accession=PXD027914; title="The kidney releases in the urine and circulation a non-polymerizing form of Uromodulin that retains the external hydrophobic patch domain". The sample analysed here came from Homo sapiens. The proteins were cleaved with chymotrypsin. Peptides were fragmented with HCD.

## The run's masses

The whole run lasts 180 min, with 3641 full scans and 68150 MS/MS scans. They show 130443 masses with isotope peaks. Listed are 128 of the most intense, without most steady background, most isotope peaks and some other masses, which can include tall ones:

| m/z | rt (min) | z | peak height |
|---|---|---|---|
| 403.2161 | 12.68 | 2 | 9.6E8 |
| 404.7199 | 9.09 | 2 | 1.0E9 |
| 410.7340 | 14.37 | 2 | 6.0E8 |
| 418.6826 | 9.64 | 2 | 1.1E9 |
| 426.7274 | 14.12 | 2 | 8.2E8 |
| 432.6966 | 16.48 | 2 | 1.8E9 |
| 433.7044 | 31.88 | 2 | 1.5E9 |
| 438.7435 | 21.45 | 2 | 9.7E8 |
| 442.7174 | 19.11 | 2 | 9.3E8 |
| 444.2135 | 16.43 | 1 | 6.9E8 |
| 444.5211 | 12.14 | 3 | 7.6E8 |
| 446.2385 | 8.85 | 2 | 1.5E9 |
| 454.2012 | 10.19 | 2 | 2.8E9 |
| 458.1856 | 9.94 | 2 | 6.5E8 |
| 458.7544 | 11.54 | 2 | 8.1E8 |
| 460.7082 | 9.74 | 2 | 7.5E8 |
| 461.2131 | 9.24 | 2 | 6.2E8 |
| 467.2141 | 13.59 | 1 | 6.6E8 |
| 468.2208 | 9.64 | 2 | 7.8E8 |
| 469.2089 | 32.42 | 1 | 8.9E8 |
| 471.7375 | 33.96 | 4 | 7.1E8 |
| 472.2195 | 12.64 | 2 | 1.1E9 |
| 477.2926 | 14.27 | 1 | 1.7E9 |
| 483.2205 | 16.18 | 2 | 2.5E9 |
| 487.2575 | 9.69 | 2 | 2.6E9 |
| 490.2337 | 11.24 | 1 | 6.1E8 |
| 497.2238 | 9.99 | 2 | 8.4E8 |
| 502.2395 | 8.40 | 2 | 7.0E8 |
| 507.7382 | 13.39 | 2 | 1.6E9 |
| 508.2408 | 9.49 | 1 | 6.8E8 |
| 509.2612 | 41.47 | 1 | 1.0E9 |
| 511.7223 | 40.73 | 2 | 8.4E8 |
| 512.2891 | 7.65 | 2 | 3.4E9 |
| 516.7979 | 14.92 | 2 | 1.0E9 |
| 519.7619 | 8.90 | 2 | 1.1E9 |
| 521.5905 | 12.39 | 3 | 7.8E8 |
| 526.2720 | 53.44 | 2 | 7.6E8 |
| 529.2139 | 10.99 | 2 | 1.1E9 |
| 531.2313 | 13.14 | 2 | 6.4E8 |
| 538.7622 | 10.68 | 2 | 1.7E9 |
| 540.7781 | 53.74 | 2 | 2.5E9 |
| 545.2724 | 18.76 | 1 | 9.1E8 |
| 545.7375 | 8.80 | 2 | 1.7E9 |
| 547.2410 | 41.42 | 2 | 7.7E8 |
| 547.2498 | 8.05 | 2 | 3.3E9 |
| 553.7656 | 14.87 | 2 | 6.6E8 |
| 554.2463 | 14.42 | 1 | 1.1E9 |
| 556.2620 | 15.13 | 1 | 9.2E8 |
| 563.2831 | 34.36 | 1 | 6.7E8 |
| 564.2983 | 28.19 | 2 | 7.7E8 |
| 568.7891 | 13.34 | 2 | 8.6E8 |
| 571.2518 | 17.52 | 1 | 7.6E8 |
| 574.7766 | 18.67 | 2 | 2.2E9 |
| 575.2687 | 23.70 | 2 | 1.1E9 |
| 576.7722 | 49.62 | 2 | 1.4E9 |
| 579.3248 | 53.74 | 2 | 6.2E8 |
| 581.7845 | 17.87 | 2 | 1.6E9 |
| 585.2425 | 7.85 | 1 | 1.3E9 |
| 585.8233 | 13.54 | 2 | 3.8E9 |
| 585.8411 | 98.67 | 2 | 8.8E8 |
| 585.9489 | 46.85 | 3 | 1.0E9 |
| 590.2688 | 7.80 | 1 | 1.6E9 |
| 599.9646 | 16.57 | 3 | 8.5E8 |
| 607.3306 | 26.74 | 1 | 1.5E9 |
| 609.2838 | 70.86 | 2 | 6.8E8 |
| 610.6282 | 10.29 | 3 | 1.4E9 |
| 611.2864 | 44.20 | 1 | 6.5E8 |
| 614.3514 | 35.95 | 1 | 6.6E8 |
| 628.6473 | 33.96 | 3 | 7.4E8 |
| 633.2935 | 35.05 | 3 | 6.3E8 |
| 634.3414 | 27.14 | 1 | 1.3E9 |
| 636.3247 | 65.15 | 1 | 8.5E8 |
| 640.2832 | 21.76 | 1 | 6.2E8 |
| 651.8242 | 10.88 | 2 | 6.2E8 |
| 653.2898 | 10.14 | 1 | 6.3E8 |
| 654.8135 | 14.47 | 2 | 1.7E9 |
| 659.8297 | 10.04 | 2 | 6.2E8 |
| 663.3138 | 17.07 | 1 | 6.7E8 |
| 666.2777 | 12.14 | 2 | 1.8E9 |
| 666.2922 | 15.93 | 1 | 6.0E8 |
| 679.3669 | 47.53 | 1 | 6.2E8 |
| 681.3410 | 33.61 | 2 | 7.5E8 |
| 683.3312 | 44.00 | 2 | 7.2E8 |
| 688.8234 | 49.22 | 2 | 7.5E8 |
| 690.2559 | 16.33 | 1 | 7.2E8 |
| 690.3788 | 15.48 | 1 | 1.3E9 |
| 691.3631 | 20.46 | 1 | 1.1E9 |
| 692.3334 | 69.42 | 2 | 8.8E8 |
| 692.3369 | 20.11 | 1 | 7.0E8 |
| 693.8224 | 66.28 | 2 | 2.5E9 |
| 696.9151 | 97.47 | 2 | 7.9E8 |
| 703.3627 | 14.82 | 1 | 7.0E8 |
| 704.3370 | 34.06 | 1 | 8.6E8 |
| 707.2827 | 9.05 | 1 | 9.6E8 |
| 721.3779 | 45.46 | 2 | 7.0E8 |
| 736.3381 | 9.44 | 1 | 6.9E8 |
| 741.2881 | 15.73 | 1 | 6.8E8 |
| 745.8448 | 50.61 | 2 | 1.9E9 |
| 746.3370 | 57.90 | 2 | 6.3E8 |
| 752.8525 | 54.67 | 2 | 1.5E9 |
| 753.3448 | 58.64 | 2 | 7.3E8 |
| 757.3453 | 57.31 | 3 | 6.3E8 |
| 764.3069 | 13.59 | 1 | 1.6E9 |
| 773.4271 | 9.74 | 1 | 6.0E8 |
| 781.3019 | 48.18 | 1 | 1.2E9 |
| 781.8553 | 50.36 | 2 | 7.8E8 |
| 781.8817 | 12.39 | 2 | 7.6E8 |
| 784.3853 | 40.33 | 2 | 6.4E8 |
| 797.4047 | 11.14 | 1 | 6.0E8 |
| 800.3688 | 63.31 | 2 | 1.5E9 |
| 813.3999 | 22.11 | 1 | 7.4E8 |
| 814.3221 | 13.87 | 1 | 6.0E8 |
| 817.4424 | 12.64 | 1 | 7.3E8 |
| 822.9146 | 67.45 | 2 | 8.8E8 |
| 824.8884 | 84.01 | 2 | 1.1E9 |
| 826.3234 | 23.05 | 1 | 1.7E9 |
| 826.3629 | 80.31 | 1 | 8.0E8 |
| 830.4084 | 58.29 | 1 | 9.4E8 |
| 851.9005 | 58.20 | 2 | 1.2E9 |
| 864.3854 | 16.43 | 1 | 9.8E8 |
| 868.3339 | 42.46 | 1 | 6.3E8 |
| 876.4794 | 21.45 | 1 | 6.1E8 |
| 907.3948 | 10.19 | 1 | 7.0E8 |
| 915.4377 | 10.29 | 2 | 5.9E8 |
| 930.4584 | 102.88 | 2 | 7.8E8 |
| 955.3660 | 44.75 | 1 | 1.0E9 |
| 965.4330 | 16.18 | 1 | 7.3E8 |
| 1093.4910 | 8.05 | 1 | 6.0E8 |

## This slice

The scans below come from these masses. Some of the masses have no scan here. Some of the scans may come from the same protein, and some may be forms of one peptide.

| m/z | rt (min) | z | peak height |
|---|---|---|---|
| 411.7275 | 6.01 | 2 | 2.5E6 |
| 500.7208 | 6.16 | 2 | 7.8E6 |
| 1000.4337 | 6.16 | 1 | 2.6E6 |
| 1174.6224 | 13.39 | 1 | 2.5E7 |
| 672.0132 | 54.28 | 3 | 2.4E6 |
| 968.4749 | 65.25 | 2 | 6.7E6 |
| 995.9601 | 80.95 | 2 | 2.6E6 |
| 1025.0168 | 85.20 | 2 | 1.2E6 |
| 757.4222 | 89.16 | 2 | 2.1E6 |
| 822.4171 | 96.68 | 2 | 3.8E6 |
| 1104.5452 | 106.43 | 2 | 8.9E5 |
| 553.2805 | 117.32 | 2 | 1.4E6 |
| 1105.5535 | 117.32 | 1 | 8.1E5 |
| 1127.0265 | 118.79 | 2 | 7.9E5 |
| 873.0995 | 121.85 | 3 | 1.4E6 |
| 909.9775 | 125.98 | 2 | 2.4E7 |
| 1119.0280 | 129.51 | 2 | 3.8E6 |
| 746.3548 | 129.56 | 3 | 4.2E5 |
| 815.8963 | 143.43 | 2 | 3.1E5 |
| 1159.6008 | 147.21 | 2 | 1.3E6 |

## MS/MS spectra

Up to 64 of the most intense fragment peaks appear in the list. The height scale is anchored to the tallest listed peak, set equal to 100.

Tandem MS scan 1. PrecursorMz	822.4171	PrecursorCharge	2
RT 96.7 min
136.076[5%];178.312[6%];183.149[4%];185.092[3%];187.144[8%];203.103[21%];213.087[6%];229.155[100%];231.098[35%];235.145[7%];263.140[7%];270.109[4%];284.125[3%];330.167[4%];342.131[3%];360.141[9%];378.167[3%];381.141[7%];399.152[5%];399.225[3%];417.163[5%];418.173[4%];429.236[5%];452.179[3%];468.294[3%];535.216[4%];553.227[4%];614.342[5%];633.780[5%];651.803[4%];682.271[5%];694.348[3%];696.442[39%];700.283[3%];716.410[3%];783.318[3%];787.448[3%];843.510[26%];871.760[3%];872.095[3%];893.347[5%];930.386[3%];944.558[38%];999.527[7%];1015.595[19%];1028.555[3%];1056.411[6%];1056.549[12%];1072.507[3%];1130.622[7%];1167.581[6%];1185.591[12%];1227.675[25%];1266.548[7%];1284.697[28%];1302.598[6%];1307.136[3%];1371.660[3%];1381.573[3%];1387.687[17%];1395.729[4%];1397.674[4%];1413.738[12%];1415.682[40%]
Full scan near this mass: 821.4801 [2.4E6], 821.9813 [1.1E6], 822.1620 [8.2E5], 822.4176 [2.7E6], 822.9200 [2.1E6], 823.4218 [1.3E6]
Ranked matches:
1) TEEGPDATFPRTIPL: high, 99%
Protein: Isoform 2C2A of Collagen alpha-2(VI) chain (COL6A2, P12110-2)
Ions assigned:
y2	229.155
y6	696.442
y7	843.510
y8	944.558
y9	1015.595
y10	1130.622
y11	1227.675
y11^2	614.342
y12	1284.697
y13	1413.738
b2	231.098
b3	360.141
b4	417.163
b7	700.283
b12	1302.598
b12^2	651.803
b13	1415.682
y13-18	1395.729
b2-18	213.087
b3-18	342.131
b4-18	399.152
b7-18	682.271
b8-18	783.318
b9-18	930.386
b13-18	1397.674
a2	203.103
a13	1387.687
internal GPD	270.109
internal EGP	284.125
internal PRTI	468.294

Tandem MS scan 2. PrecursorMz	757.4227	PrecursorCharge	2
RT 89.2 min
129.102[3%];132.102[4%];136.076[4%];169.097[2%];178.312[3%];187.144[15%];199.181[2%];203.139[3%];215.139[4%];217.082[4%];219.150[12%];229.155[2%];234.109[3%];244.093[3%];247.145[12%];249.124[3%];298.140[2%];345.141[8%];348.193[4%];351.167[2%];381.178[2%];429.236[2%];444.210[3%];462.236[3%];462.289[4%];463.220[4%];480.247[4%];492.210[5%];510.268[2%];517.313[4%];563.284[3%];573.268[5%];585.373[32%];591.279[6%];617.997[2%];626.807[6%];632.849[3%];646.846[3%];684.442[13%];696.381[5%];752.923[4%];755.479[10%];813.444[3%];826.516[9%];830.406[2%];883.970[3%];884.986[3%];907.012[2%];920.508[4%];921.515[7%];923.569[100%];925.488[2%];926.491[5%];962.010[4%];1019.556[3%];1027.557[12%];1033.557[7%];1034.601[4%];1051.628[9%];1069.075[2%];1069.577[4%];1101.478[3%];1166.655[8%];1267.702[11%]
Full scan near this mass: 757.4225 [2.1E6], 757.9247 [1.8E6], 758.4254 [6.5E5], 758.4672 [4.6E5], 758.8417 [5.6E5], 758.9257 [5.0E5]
Ranked matches:
1) VFTDQPAAVPRVTL: high, 99%
Protein: Histo-blood group ABO system transferase (ABO, P16442)
Ions assigned:
y1	132.102
y5	585.373
y6	684.442
y7	755.479
y8	826.516
y9	923.569
y9^2	462.289
y10	1051.628
y11	1166.655
y12	1267.702
b2	247.145
b3	348.193
b4	463.220
b5	591.279
b8	830.406
y2-18	215.139
y10-17	1034.601
y10-18^2	517.313
b5-18	573.268
a2	219.150
a5	563.284
internal PA	169.097
internal TD	217.082
internal DQ	244.093
internal FT	249.124
internal TDQ	345.141
internal FTDQ	492.210

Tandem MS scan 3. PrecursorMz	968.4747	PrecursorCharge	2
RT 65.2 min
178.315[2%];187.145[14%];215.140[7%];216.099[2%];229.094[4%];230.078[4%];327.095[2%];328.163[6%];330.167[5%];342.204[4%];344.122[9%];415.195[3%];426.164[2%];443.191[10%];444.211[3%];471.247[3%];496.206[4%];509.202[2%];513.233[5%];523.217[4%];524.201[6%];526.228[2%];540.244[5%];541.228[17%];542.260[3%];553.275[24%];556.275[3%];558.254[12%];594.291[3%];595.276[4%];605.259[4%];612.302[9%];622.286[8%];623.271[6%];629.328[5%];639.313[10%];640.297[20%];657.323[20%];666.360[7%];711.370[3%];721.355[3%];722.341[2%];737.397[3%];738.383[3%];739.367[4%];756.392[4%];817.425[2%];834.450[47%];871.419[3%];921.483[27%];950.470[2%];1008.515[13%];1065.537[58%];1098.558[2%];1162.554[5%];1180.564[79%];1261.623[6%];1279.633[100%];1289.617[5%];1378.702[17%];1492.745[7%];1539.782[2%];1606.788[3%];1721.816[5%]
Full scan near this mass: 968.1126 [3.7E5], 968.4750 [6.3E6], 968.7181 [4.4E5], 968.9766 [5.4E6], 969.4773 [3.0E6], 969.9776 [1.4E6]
Ranked matches:
1) TLDNNVVN(deam)GSSPAIRTNY: high, 99%
Protein: Thrombospondin-1 (THBS1, P07996)
Ions assigned:
y4	553.275
y5	666.360
y6	737.397
y7	834.450
y8	921.483
y9	1008.515
y10	1065.537
y11	1180.564
y12	1279.633
y13	1378.702
y14	1492.745
y15	1606.788
y16	1721.816
b2	215.140
b3	330.167
b4	444.211
b5	558.254
b6	657.323
b7	756.392
b8	871.419
b15	1539.782
y7-17	817.425
y11-18	1162.554
y12-18	1261.623
b5-18	540.244
b5-17	541.228
b6-18	639.313
b6-17	640.297
b7-18	738.383
b7-17	739.367
a2	187.145
a6	629.328
internal TN	216.099
internal NN	229.094
internal DN	230.078
internal NNV	328.163
internal DNN	344.122
internal DNNV	443.191

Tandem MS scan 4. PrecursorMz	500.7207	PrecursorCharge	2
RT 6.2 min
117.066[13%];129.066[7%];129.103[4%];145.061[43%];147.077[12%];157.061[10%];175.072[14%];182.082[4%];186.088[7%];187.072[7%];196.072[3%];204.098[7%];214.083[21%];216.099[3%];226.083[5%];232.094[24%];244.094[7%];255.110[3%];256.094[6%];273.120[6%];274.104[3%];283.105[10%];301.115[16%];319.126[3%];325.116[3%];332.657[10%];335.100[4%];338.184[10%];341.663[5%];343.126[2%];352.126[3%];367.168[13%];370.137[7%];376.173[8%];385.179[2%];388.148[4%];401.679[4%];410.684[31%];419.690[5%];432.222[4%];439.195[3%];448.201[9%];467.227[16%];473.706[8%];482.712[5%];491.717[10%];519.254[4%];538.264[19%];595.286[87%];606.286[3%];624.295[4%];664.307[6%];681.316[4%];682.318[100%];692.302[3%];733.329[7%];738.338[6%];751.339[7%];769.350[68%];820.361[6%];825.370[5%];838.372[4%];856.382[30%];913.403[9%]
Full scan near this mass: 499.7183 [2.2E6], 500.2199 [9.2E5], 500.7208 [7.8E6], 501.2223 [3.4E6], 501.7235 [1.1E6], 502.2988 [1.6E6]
Ranked matches:
1) SGSSSGAERY: high, 99%
Protein: Immunoglobulin lambda variable 4-69 (IGLV4-69, A0A075B6H9)
Ions assigned:
y1	182.082
y2	338.184
y3	467.227
y4	538.264
y5	595.286
y6	682.318
y6^2	341.663
y7	769.350
y7^2	385.179
y8	856.382
y9	913.403
b2	145.061
b3	232.094
b4	319.126
y6-18	664.307
y6-18^2	332.657
y7-18	751.339
y7-18^2	376.173
y8-18	838.372
y8-18^2	419.690
y9-18^2	448.201
b3-18	214.083
b4-18	301.115
b5-18	388.148
a2	117.066
a3	204.098
p-18^2	491.717
internal GA	129.066
internal SS-28	147.077
internal SS-18	157.061
internal SS	175.072
internal SGA	216.099

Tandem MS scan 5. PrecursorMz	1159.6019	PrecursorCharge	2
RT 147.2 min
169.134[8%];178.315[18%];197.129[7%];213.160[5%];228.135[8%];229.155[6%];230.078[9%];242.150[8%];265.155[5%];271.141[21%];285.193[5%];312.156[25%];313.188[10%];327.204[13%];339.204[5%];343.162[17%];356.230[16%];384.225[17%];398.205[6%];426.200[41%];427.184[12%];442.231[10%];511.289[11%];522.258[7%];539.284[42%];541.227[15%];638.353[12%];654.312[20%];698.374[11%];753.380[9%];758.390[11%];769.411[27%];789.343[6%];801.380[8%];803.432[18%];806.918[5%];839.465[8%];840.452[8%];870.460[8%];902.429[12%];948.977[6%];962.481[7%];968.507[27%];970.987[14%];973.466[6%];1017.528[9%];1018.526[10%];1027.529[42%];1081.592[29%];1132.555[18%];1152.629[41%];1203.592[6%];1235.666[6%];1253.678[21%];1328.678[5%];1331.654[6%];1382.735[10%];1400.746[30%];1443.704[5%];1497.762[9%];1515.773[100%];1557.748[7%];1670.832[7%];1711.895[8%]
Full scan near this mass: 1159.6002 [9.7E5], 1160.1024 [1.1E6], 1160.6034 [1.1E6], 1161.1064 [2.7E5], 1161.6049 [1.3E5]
Ranked matches:
1) IAGAAPTKEELATFDPVDNIVF: high, 99%
Protein: Apolipoprotein M (APOM, O95445)
Ions assigned:
y2	265.155
y7	803.432
b3	242.150
b4	313.188
b5	384.225
b9	839.465
b10	968.507
b11	1081.592
b12	1152.629
b13	1253.678
b14	1400.746
b15	1515.773
b15^2	758.390
b16^2	806.918
b17	1711.895
b19^2	970.987
b20^2	1027.529
b13-18	1235.666
b14-18	1382.735
b15-18	1497.762
b19-17^2	962.481
b20-18^2	1018.526
a4	285.193
a5	356.230
internal PV-28	169.134
internal PV	197.129
internal IV	213.160
internal NI	228.135
internal DN	230.078
internal AGAA	271.141
internal DPV	312.156
internal PTK	327.204
internal DNI	343.162
internal PVDN	426.200
internal DPVD	427.184
internal VDNI	442.231
internal PVDNI	539.284
internal PVDNIV	638.353
internal PTKEEL	698.374

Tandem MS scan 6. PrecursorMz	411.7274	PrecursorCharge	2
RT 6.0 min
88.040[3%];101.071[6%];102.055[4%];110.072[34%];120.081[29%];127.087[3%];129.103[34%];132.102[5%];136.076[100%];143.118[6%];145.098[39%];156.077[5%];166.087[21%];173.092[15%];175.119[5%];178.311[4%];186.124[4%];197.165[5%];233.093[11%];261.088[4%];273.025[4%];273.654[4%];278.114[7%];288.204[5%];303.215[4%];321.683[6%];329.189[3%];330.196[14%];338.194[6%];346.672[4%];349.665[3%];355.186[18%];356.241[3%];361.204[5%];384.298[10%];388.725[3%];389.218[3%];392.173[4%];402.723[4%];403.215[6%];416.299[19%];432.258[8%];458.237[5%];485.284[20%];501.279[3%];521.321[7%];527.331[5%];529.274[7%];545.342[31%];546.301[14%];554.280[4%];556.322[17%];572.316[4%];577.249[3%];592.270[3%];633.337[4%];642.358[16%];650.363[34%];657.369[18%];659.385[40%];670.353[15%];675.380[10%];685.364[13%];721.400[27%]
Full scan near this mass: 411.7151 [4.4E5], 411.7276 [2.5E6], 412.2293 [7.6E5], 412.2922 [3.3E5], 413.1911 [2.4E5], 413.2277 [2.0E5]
Ranked matches:
1) TAERAKF: fairly high, 95%
Protein: Isoform 2C2A of Collagen alpha-2(VI) chain (COL6A2, P12110-2)
Ions assigned:
y1	166.087
y4	521.321
y5	650.363
y6	721.400
y6^2	361.204
b2	173.092
b4	458.237
b5	529.274
b6	657.369
b6^2	329.189
y5-17	633.337
a2	145.098
a5	501.279
p-18^2	402.723
p-17^2	403.215
internal RAK	356.241
internal ERAK	485.284
immonium E	102.055
immonium F	120.081

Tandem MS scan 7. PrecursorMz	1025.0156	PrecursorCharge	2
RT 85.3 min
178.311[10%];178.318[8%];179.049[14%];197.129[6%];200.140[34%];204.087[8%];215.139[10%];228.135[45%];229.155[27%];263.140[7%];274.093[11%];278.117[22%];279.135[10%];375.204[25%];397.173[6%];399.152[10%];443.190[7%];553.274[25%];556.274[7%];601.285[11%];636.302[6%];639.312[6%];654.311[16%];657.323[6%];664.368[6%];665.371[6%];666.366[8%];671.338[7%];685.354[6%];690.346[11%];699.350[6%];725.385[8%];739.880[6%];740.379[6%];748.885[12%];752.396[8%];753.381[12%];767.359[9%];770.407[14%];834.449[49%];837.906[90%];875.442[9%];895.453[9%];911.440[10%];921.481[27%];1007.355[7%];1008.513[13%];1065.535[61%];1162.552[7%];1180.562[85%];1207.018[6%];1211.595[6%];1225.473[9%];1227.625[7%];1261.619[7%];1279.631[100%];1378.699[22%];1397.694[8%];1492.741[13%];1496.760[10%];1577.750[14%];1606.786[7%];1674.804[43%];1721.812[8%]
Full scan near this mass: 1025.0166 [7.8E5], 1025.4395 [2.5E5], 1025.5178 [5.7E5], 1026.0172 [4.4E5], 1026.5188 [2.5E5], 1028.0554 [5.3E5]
Relative to scan 3, this peptide measures about 113.08 Da heavier. Recurring here: scan 3's y9, y10, y11, y12, y13, y14, y15 and y16. Moved by the same mass: that scan's b5 to 671.338 (b6 here), b6 to 770.407 (b7 here).
Ranked matches:
1) LTLDNNVVN(deam)GSSPAIRTNY: high, 99%
Protein: Thrombospondin-1 (THBS1, P07996)
Ions assigned:
y3	397.173
y4	553.274
y7	834.449
y8	921.481
y9	1008.513
y10	1065.535
y11	1180.562
y12	1279.631
y13	1378.699
y14	1492.741
y15	1606.786
y16	1721.812
b2	215.139
b6	671.338
b7	770.407
b15	1496.760
y11-18	1162.552
y12-18	1261.619
b2-18	197.129
b6-17	654.311
b7-18	752.396
b7-17	753.381
internal DNNV	443.190

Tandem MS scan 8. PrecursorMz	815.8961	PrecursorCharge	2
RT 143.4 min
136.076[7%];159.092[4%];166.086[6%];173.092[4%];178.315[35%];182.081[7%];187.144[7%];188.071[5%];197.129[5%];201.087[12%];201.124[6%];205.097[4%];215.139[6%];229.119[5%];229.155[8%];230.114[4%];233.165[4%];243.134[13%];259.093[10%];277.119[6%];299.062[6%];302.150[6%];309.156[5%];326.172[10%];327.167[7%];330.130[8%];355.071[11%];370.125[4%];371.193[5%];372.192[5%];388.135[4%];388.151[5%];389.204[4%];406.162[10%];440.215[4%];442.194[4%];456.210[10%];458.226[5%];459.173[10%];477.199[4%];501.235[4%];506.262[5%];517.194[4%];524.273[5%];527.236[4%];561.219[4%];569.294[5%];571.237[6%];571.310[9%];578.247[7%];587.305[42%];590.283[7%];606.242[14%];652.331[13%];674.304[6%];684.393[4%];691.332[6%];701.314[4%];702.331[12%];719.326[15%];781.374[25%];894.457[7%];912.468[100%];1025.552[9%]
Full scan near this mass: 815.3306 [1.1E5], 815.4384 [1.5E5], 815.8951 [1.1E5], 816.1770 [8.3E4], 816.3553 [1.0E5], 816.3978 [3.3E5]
Ranked matches:
1) AEEEFLPLDPTQEL: high, 99%
Protein: Aldehyde oxidase (AOX1, Q06278)
Ions assigned:
y3	389.204
y5	587.305
y6	702.331
y8	912.468
y9	1025.552
b2	201.087
b3	330.130
b4	459.173
b5	606.242
b6	719.326
y2-18	243.134
y3-18	371.193
y5-18	569.294
y8-18	894.457
b6-18	701.314
a2	173.092
a5	578.247
a6	691.332
internal LD-28	201.124
internal LD	229.119
internal TQ	230.114
internal EE	259.093
internal EF	277.119
internal PTQ-18	309.156
internal PLD	326.172
internal PTQ	327.167
internal EEE-18	370.125
internal EEE	388.135
internal EEF-18	388.151
internal EEF	406.162
internal DPTQ	442.194
internal PTQE	456.210
internal PLDPT	524.273
internal PLDPTQ	652.331

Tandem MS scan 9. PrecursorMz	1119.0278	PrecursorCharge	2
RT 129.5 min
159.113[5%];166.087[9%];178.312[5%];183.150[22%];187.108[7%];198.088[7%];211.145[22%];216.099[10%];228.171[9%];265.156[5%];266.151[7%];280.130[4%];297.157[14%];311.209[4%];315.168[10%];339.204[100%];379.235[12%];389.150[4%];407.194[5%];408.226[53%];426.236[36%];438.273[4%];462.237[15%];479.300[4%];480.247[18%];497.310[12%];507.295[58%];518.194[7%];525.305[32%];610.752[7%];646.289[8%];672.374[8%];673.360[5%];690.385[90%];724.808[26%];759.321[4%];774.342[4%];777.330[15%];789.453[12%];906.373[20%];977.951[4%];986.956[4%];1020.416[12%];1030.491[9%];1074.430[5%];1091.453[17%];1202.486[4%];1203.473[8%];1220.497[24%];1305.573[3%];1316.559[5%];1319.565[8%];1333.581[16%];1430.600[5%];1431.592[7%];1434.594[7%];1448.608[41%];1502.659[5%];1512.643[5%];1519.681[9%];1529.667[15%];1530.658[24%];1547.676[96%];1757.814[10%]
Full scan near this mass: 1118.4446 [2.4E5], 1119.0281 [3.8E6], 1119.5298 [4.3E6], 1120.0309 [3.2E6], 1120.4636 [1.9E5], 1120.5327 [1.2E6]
Ranked matches:
1) IDC(cam)EKMENAELDVPIQSVF: high, 99%
Protein: Thrombospondin-1 (THBS1, P07996)
Ions assigned:
y1	166.087
y2	265.156
y4	480.247
y6	690.385
y7	789.453
b3	389.150
b4	518.194
b5	646.289
b6	777.330
b7	906.373
b8	1020.416
b9	1091.453
b10	1220.497
b10^2	610.752
b11	1333.581
b12	1448.608
b12^2	724.808
b13	1547.676
b13^2	774.342
b15	1757.814
b17^2	986.956
y4-18	462.237
y6-18	672.374
y6-17	673.360
b6-18	759.321
b9-17	1074.430
b10-18	1202.486
b10-17	1203.473
b11-17	1316.559
b12-18	1430.600
b12-17	1431.592
b13-18	1529.667
b13-17	1530.658
b17-18^2	977.951
a13	1519.681
internal SV-28	159.113
internal PI-28	183.150
internal SV	187.108
internal QS-18	198.088
internal PI	211.145
internal QS	216.099
internal QSV-18	297.157
internal QSV	315.168
internal PIQ	339.204
internal PIQS	426.236
internal VPIQ	438.273
internal PIQSV	525.305

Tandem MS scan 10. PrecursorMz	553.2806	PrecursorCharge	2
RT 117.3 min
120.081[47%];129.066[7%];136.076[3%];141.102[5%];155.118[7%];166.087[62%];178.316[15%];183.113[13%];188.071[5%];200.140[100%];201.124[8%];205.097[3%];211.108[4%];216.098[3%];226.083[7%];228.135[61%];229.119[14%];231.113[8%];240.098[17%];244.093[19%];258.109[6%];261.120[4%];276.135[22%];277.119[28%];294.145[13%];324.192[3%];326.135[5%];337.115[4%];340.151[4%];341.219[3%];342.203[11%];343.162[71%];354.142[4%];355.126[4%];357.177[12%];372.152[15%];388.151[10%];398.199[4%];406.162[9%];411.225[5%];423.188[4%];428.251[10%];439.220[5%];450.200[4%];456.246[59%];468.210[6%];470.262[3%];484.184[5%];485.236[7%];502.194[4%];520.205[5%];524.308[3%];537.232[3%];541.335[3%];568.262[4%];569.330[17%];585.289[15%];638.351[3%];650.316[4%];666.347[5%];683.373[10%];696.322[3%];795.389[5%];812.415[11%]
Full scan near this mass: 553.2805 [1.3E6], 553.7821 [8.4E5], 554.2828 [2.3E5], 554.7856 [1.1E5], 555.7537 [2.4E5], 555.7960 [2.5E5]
Ranked matches:
1) NIDILNEQF: high, 99%
Protein: Histo-blood group ABO system transferase (ABO, P16442)
Ions assigned:
y1	166.087
y2	294.145
y3	423.188
y4	537.232
y5	650.316
b2	228.135
b3	343.162
b4	456.246
b5	569.330
b6	683.373
b7	812.415
y2-18	276.135
y2-17	277.119
y3-17	406.162
y4-17	520.205
b2-17	211.108
b3-17	326.135
b4-17	439.220
b6-17	666.347
b7-17	795.389
a2	200.140
a4	428.251
a5	541.335
internal ID-28	201.124
internal NE-28	216.098
internal NE-18	226.083
internal ID	229.119
internal EQ-18	240.098
internal NE	244.093
internal EQ	258.109
internal ILN	341.219
internal IDI	342.203
internal NEQ-18	354.142
internal LNE	357.177
internal NEQ	372.152
internal ILNE	470.262
internal LNEQ	485.236
immonium F	120.081

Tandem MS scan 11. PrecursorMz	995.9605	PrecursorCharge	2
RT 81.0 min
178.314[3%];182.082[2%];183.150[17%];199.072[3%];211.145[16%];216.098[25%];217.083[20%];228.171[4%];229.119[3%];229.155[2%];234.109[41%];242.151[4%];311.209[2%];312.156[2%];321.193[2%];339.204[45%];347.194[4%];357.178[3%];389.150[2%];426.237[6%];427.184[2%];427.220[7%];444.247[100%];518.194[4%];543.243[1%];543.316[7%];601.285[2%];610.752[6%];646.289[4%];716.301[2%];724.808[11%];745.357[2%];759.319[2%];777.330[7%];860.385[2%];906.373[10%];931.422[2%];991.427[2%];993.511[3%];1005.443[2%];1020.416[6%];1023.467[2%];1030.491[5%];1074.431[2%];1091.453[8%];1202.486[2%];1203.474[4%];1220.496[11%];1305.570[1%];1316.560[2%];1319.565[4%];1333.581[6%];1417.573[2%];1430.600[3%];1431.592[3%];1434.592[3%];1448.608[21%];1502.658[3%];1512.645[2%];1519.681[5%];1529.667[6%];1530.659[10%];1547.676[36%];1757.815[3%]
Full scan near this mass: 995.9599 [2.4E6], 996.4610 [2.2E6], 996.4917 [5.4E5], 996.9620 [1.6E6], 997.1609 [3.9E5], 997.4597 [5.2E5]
Compared with scan 9, this peptide measures about 246.13 Da lighter. Shared peaks include scan 9's b9, b10, b10^2, b11, b12, b12^2, b13 and b15. Moved by the same mass: scan 9's y4 to 234.109 (y2 here), y6 to 444.247 (y4 here), y7 to 543.316 (y5 here).
Ranked matches:
1) IDC(cam)EKMENAELDVPIQS: high, 99%
Protein: Thrombospondin-1 (THBS1, P07996)
Ions assigned:
y2	234.109
y3	347.194
y4	444.247
y5	543.316
b2	229.119
b3	389.150
b4	518.194
b5	646.289
b6	777.330
b7	906.373
b8	1020.416
b9	1091.453
b10	1220.496
b10^2	610.752
b11	1333.581
b12	1448.608
b12^2	724.808
b13	1547.676
b15	1757.815
y2-18	216.098
y2-17	217.083
y4-18	426.237
y4-17	427.220
b6-18	759.319
b9-17	1074.431
b10-18	1202.486
b10-17	1203.474
b11-17	1316.560
b12-18	1430.600
b12-17	1431.592
b12-17^2	716.301
b13-18	1529.667
b13-17	1530.659
a13	1519.681
internal PI-28	183.150
internal PI	211.145
internal IQ	242.151
internal DVP	312.156
internal PIQ	339.204

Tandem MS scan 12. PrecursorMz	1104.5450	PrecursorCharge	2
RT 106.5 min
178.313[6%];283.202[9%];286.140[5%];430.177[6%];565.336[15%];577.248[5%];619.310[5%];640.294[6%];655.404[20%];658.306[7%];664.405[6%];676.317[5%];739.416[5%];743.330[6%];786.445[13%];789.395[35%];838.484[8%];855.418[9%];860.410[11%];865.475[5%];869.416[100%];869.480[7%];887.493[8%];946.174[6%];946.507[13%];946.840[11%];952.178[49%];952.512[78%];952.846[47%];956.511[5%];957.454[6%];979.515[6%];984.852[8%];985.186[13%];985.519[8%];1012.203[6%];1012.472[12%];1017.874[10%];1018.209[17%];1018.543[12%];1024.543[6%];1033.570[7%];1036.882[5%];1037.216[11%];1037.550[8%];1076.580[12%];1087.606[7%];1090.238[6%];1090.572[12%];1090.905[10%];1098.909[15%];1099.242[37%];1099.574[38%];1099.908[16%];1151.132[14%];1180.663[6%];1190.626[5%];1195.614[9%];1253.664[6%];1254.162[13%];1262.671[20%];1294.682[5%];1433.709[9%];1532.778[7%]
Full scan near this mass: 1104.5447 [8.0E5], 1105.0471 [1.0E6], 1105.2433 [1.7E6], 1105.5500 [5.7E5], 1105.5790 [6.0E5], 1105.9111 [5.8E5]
Ranked matches:
1) TTTTGDVVNENPEWVKVVGY: fairly high, 90%
Protein: Soluble calcium-activated nucleotidase 1 (CANT1, Q8WVQ1)
Ions assigned:
y5	565.336
y6	664.405
y9	1076.580
y10	1190.626
y12	1433.709
y13	1532.778
b6	577.248
b7	676.317
b3-18	286.140
b7-18	658.306

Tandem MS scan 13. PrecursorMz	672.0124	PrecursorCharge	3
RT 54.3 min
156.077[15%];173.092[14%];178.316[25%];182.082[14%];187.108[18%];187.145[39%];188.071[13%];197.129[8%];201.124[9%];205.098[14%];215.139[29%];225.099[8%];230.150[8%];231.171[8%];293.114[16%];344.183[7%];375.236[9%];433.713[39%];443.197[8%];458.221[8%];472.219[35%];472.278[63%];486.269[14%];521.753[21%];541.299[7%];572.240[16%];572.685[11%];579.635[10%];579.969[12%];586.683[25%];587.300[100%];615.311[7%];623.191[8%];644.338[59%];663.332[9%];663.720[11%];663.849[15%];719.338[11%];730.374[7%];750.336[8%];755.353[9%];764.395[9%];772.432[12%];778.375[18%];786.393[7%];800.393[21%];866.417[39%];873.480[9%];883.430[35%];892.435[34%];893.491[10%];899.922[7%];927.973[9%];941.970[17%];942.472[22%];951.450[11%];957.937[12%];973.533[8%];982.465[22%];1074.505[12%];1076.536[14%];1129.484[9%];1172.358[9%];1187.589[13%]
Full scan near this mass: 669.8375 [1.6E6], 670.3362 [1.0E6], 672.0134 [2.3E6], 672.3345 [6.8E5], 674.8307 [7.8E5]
Ranked matches: none found

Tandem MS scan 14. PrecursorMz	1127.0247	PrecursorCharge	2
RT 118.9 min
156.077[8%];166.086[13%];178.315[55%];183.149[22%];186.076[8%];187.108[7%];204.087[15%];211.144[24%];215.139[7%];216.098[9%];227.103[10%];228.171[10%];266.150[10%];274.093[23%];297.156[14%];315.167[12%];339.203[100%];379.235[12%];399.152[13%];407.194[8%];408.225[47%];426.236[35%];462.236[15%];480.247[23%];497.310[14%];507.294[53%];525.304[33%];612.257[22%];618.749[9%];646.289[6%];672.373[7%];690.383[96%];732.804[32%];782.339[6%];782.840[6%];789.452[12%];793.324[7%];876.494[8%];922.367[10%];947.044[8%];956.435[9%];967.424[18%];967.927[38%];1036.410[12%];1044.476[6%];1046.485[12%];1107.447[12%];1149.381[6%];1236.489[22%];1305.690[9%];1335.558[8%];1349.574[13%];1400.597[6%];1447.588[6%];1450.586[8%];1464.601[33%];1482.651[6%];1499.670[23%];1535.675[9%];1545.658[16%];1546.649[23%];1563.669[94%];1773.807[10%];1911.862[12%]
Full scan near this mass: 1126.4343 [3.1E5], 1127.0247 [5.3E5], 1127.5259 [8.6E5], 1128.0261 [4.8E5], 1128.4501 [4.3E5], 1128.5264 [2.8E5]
Against scan 9, the neutral mass is about 15.99 Da heavier. Shared peaks include that scan's b5, y1, y4, y6 and y7. Shifted by that mass: scan 9's b6 to 793.324, b7 to 922.367, b8 to 1036.410, b9 to 1107.447, b10 to 1236.489.
Ranked matches:
1) IDC(cam)EKM(ox)ENAELDVPIQSVF: high, 99%
Protein: Thrombospondin-1 (THBS1, P07996)
Ions assigned:
y1	166.086
y4	480.247
y6	690.383
y7	789.452
b5	646.289
b6	793.324
b7	922.367
b8	1036.410
b9	1107.447
b10	1236.489
b10^2	618.749
b11	1349.574
b12	1464.601
b12^2	732.804
b13	1563.669
b13^2	782.339
b15	1773.807
y4-18	462.236
y6-18	672.373
b12-64	1400.597
b12-17	1447.588
b13-64	1499.670
b13-18	1545.658
b13-17	1546.649
a13	1535.675
internal QSV-18	297.156
internal QSV	315.167
internal PIQ	339.203
internal PIQS	426.236
internal PIQSV	525.304
b13^2 13C	782.840

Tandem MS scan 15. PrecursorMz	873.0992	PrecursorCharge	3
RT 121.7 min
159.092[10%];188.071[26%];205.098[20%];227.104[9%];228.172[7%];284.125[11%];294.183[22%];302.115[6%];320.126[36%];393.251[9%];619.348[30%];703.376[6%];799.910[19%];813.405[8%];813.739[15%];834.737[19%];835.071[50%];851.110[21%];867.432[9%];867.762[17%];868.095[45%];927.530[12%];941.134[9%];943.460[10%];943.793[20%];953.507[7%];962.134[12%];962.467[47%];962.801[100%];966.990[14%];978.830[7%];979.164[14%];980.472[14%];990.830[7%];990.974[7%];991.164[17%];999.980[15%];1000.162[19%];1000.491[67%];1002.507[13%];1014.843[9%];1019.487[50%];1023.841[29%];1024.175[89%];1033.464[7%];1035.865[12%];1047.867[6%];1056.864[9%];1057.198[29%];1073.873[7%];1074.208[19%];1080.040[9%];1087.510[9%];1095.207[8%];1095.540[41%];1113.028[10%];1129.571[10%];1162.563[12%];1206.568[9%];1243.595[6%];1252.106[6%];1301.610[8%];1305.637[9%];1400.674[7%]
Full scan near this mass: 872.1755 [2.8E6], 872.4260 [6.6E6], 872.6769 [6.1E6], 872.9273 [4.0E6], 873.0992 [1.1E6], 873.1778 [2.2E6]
Ranked matches: unassigned

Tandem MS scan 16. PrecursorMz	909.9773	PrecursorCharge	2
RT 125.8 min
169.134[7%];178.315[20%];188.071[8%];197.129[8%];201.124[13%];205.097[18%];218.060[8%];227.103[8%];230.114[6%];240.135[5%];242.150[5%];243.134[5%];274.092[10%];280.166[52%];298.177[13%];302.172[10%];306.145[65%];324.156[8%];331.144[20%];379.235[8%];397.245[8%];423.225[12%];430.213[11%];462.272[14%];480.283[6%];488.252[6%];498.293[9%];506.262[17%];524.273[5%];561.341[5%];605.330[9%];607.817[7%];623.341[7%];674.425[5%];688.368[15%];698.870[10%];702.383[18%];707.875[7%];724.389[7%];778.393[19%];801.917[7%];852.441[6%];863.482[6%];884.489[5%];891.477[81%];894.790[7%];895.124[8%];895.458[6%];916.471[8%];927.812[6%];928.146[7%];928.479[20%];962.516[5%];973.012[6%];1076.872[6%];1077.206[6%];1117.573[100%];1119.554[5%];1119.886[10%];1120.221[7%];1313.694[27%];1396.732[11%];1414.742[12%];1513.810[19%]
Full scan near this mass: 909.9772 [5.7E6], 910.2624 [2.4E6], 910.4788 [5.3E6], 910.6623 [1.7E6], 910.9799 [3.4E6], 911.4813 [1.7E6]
Ranked matches:
1) GC(cam)LVKGYLPEPVTVTW: high, 99%
Ions assigned:
y1	205.097
y2	306.145
y4	506.262
y5	605.330
y6	702.383
y8	928.479
b2	218.060
b3	331.144
b4	430.213
b7	778.393
b8	891.477
b10	1117.573
b11^2	607.817
b12	1313.694
b13	1414.742
b13^2	707.875
b14	1513.810
y4-18	488.252
b13-18	1396.732
b13-18^2	698.870
a8	863.482
internal PV-28	169.134
internal PV	197.129
internal VT	201.124
internal PE	227.103
internal PVT-18	280.166
internal PVT	298.177
internal TVT	302.172
internal PEP	324.156
internal PVTV	397.245
internal PEPV	423.225
internal KGYL	462.272
internal PVTVT	498.293
internal PEPVT	524.273
internal PEPVTV	623.341

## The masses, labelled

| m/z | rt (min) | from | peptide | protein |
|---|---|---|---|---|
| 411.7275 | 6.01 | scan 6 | TAERAKF | COL6A2 |
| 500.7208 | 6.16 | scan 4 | SGSSSGAERY | IGLV4-69 |
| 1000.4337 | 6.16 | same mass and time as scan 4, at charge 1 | SGSSSGAERY | IGLV4-69 |
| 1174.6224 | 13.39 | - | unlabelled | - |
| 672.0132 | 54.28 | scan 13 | unlabelled | - |
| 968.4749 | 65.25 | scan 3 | TLDNNVVN(deam)GSSPAIRTNY | THBS1 |
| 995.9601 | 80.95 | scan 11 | IDC(cam)EKMENAELDVPIQS | THBS1 |
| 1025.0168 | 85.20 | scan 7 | LTLDNNVVN(deam)GSSPAIRTNY | THBS1 |
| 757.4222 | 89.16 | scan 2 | VFTDQPAAVPRVTL | ABO |
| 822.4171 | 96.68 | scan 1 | TEEGPDATFPRTIPL | COL6A2 |
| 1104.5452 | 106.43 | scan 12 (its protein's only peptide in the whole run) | TTTTGDVVNENPEWVKVVGY | CANT1 (rests on one peptide) |
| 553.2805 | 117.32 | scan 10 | NIDILNEQF | ABO |
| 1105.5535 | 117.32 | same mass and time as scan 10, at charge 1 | NIDILNEQF | ABO |
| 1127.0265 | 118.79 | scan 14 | IDC(cam)EKM(ox)ENAELDVPIQSVF | THBS1 |
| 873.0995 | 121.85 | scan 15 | unlabelled | - |
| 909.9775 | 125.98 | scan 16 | GC(cam)LVKGYLPEPVTVTW | - |
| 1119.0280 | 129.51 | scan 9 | IDC(cam)EKMENAELDVPIQSVF | THBS1 |
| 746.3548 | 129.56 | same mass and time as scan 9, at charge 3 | IDC(cam)EKMENAELDVPIQSVF | THBS1 |
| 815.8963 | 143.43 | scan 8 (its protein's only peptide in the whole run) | AEEEFLPLDPTQEL | AOX1 (rests on one peptide) |
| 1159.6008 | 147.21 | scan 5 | IAGAAPTKEELATFDPVDNIVF | APOM |

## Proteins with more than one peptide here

- Scans 1 and 6: 2 peptides of Isoform 2C2A of Collagen alpha-2(VI) chain (COL6A2, P12110-2). These scans cover residues 836-850 and 877-883 of its 918 residues.
- Scans 2 and 10: 2 peptides of Histo-blood group ABO system transferase (ABO, P16442). These scans cover residues 101-109 and 151-164 of its 354 residues.
- Scans 3, 7, 9, 11 and 14: 4 peptides of Thrombospondin-1 (THBS1, P07996). These scans cover residues 169-187 and 240-258 of its 1170 residues.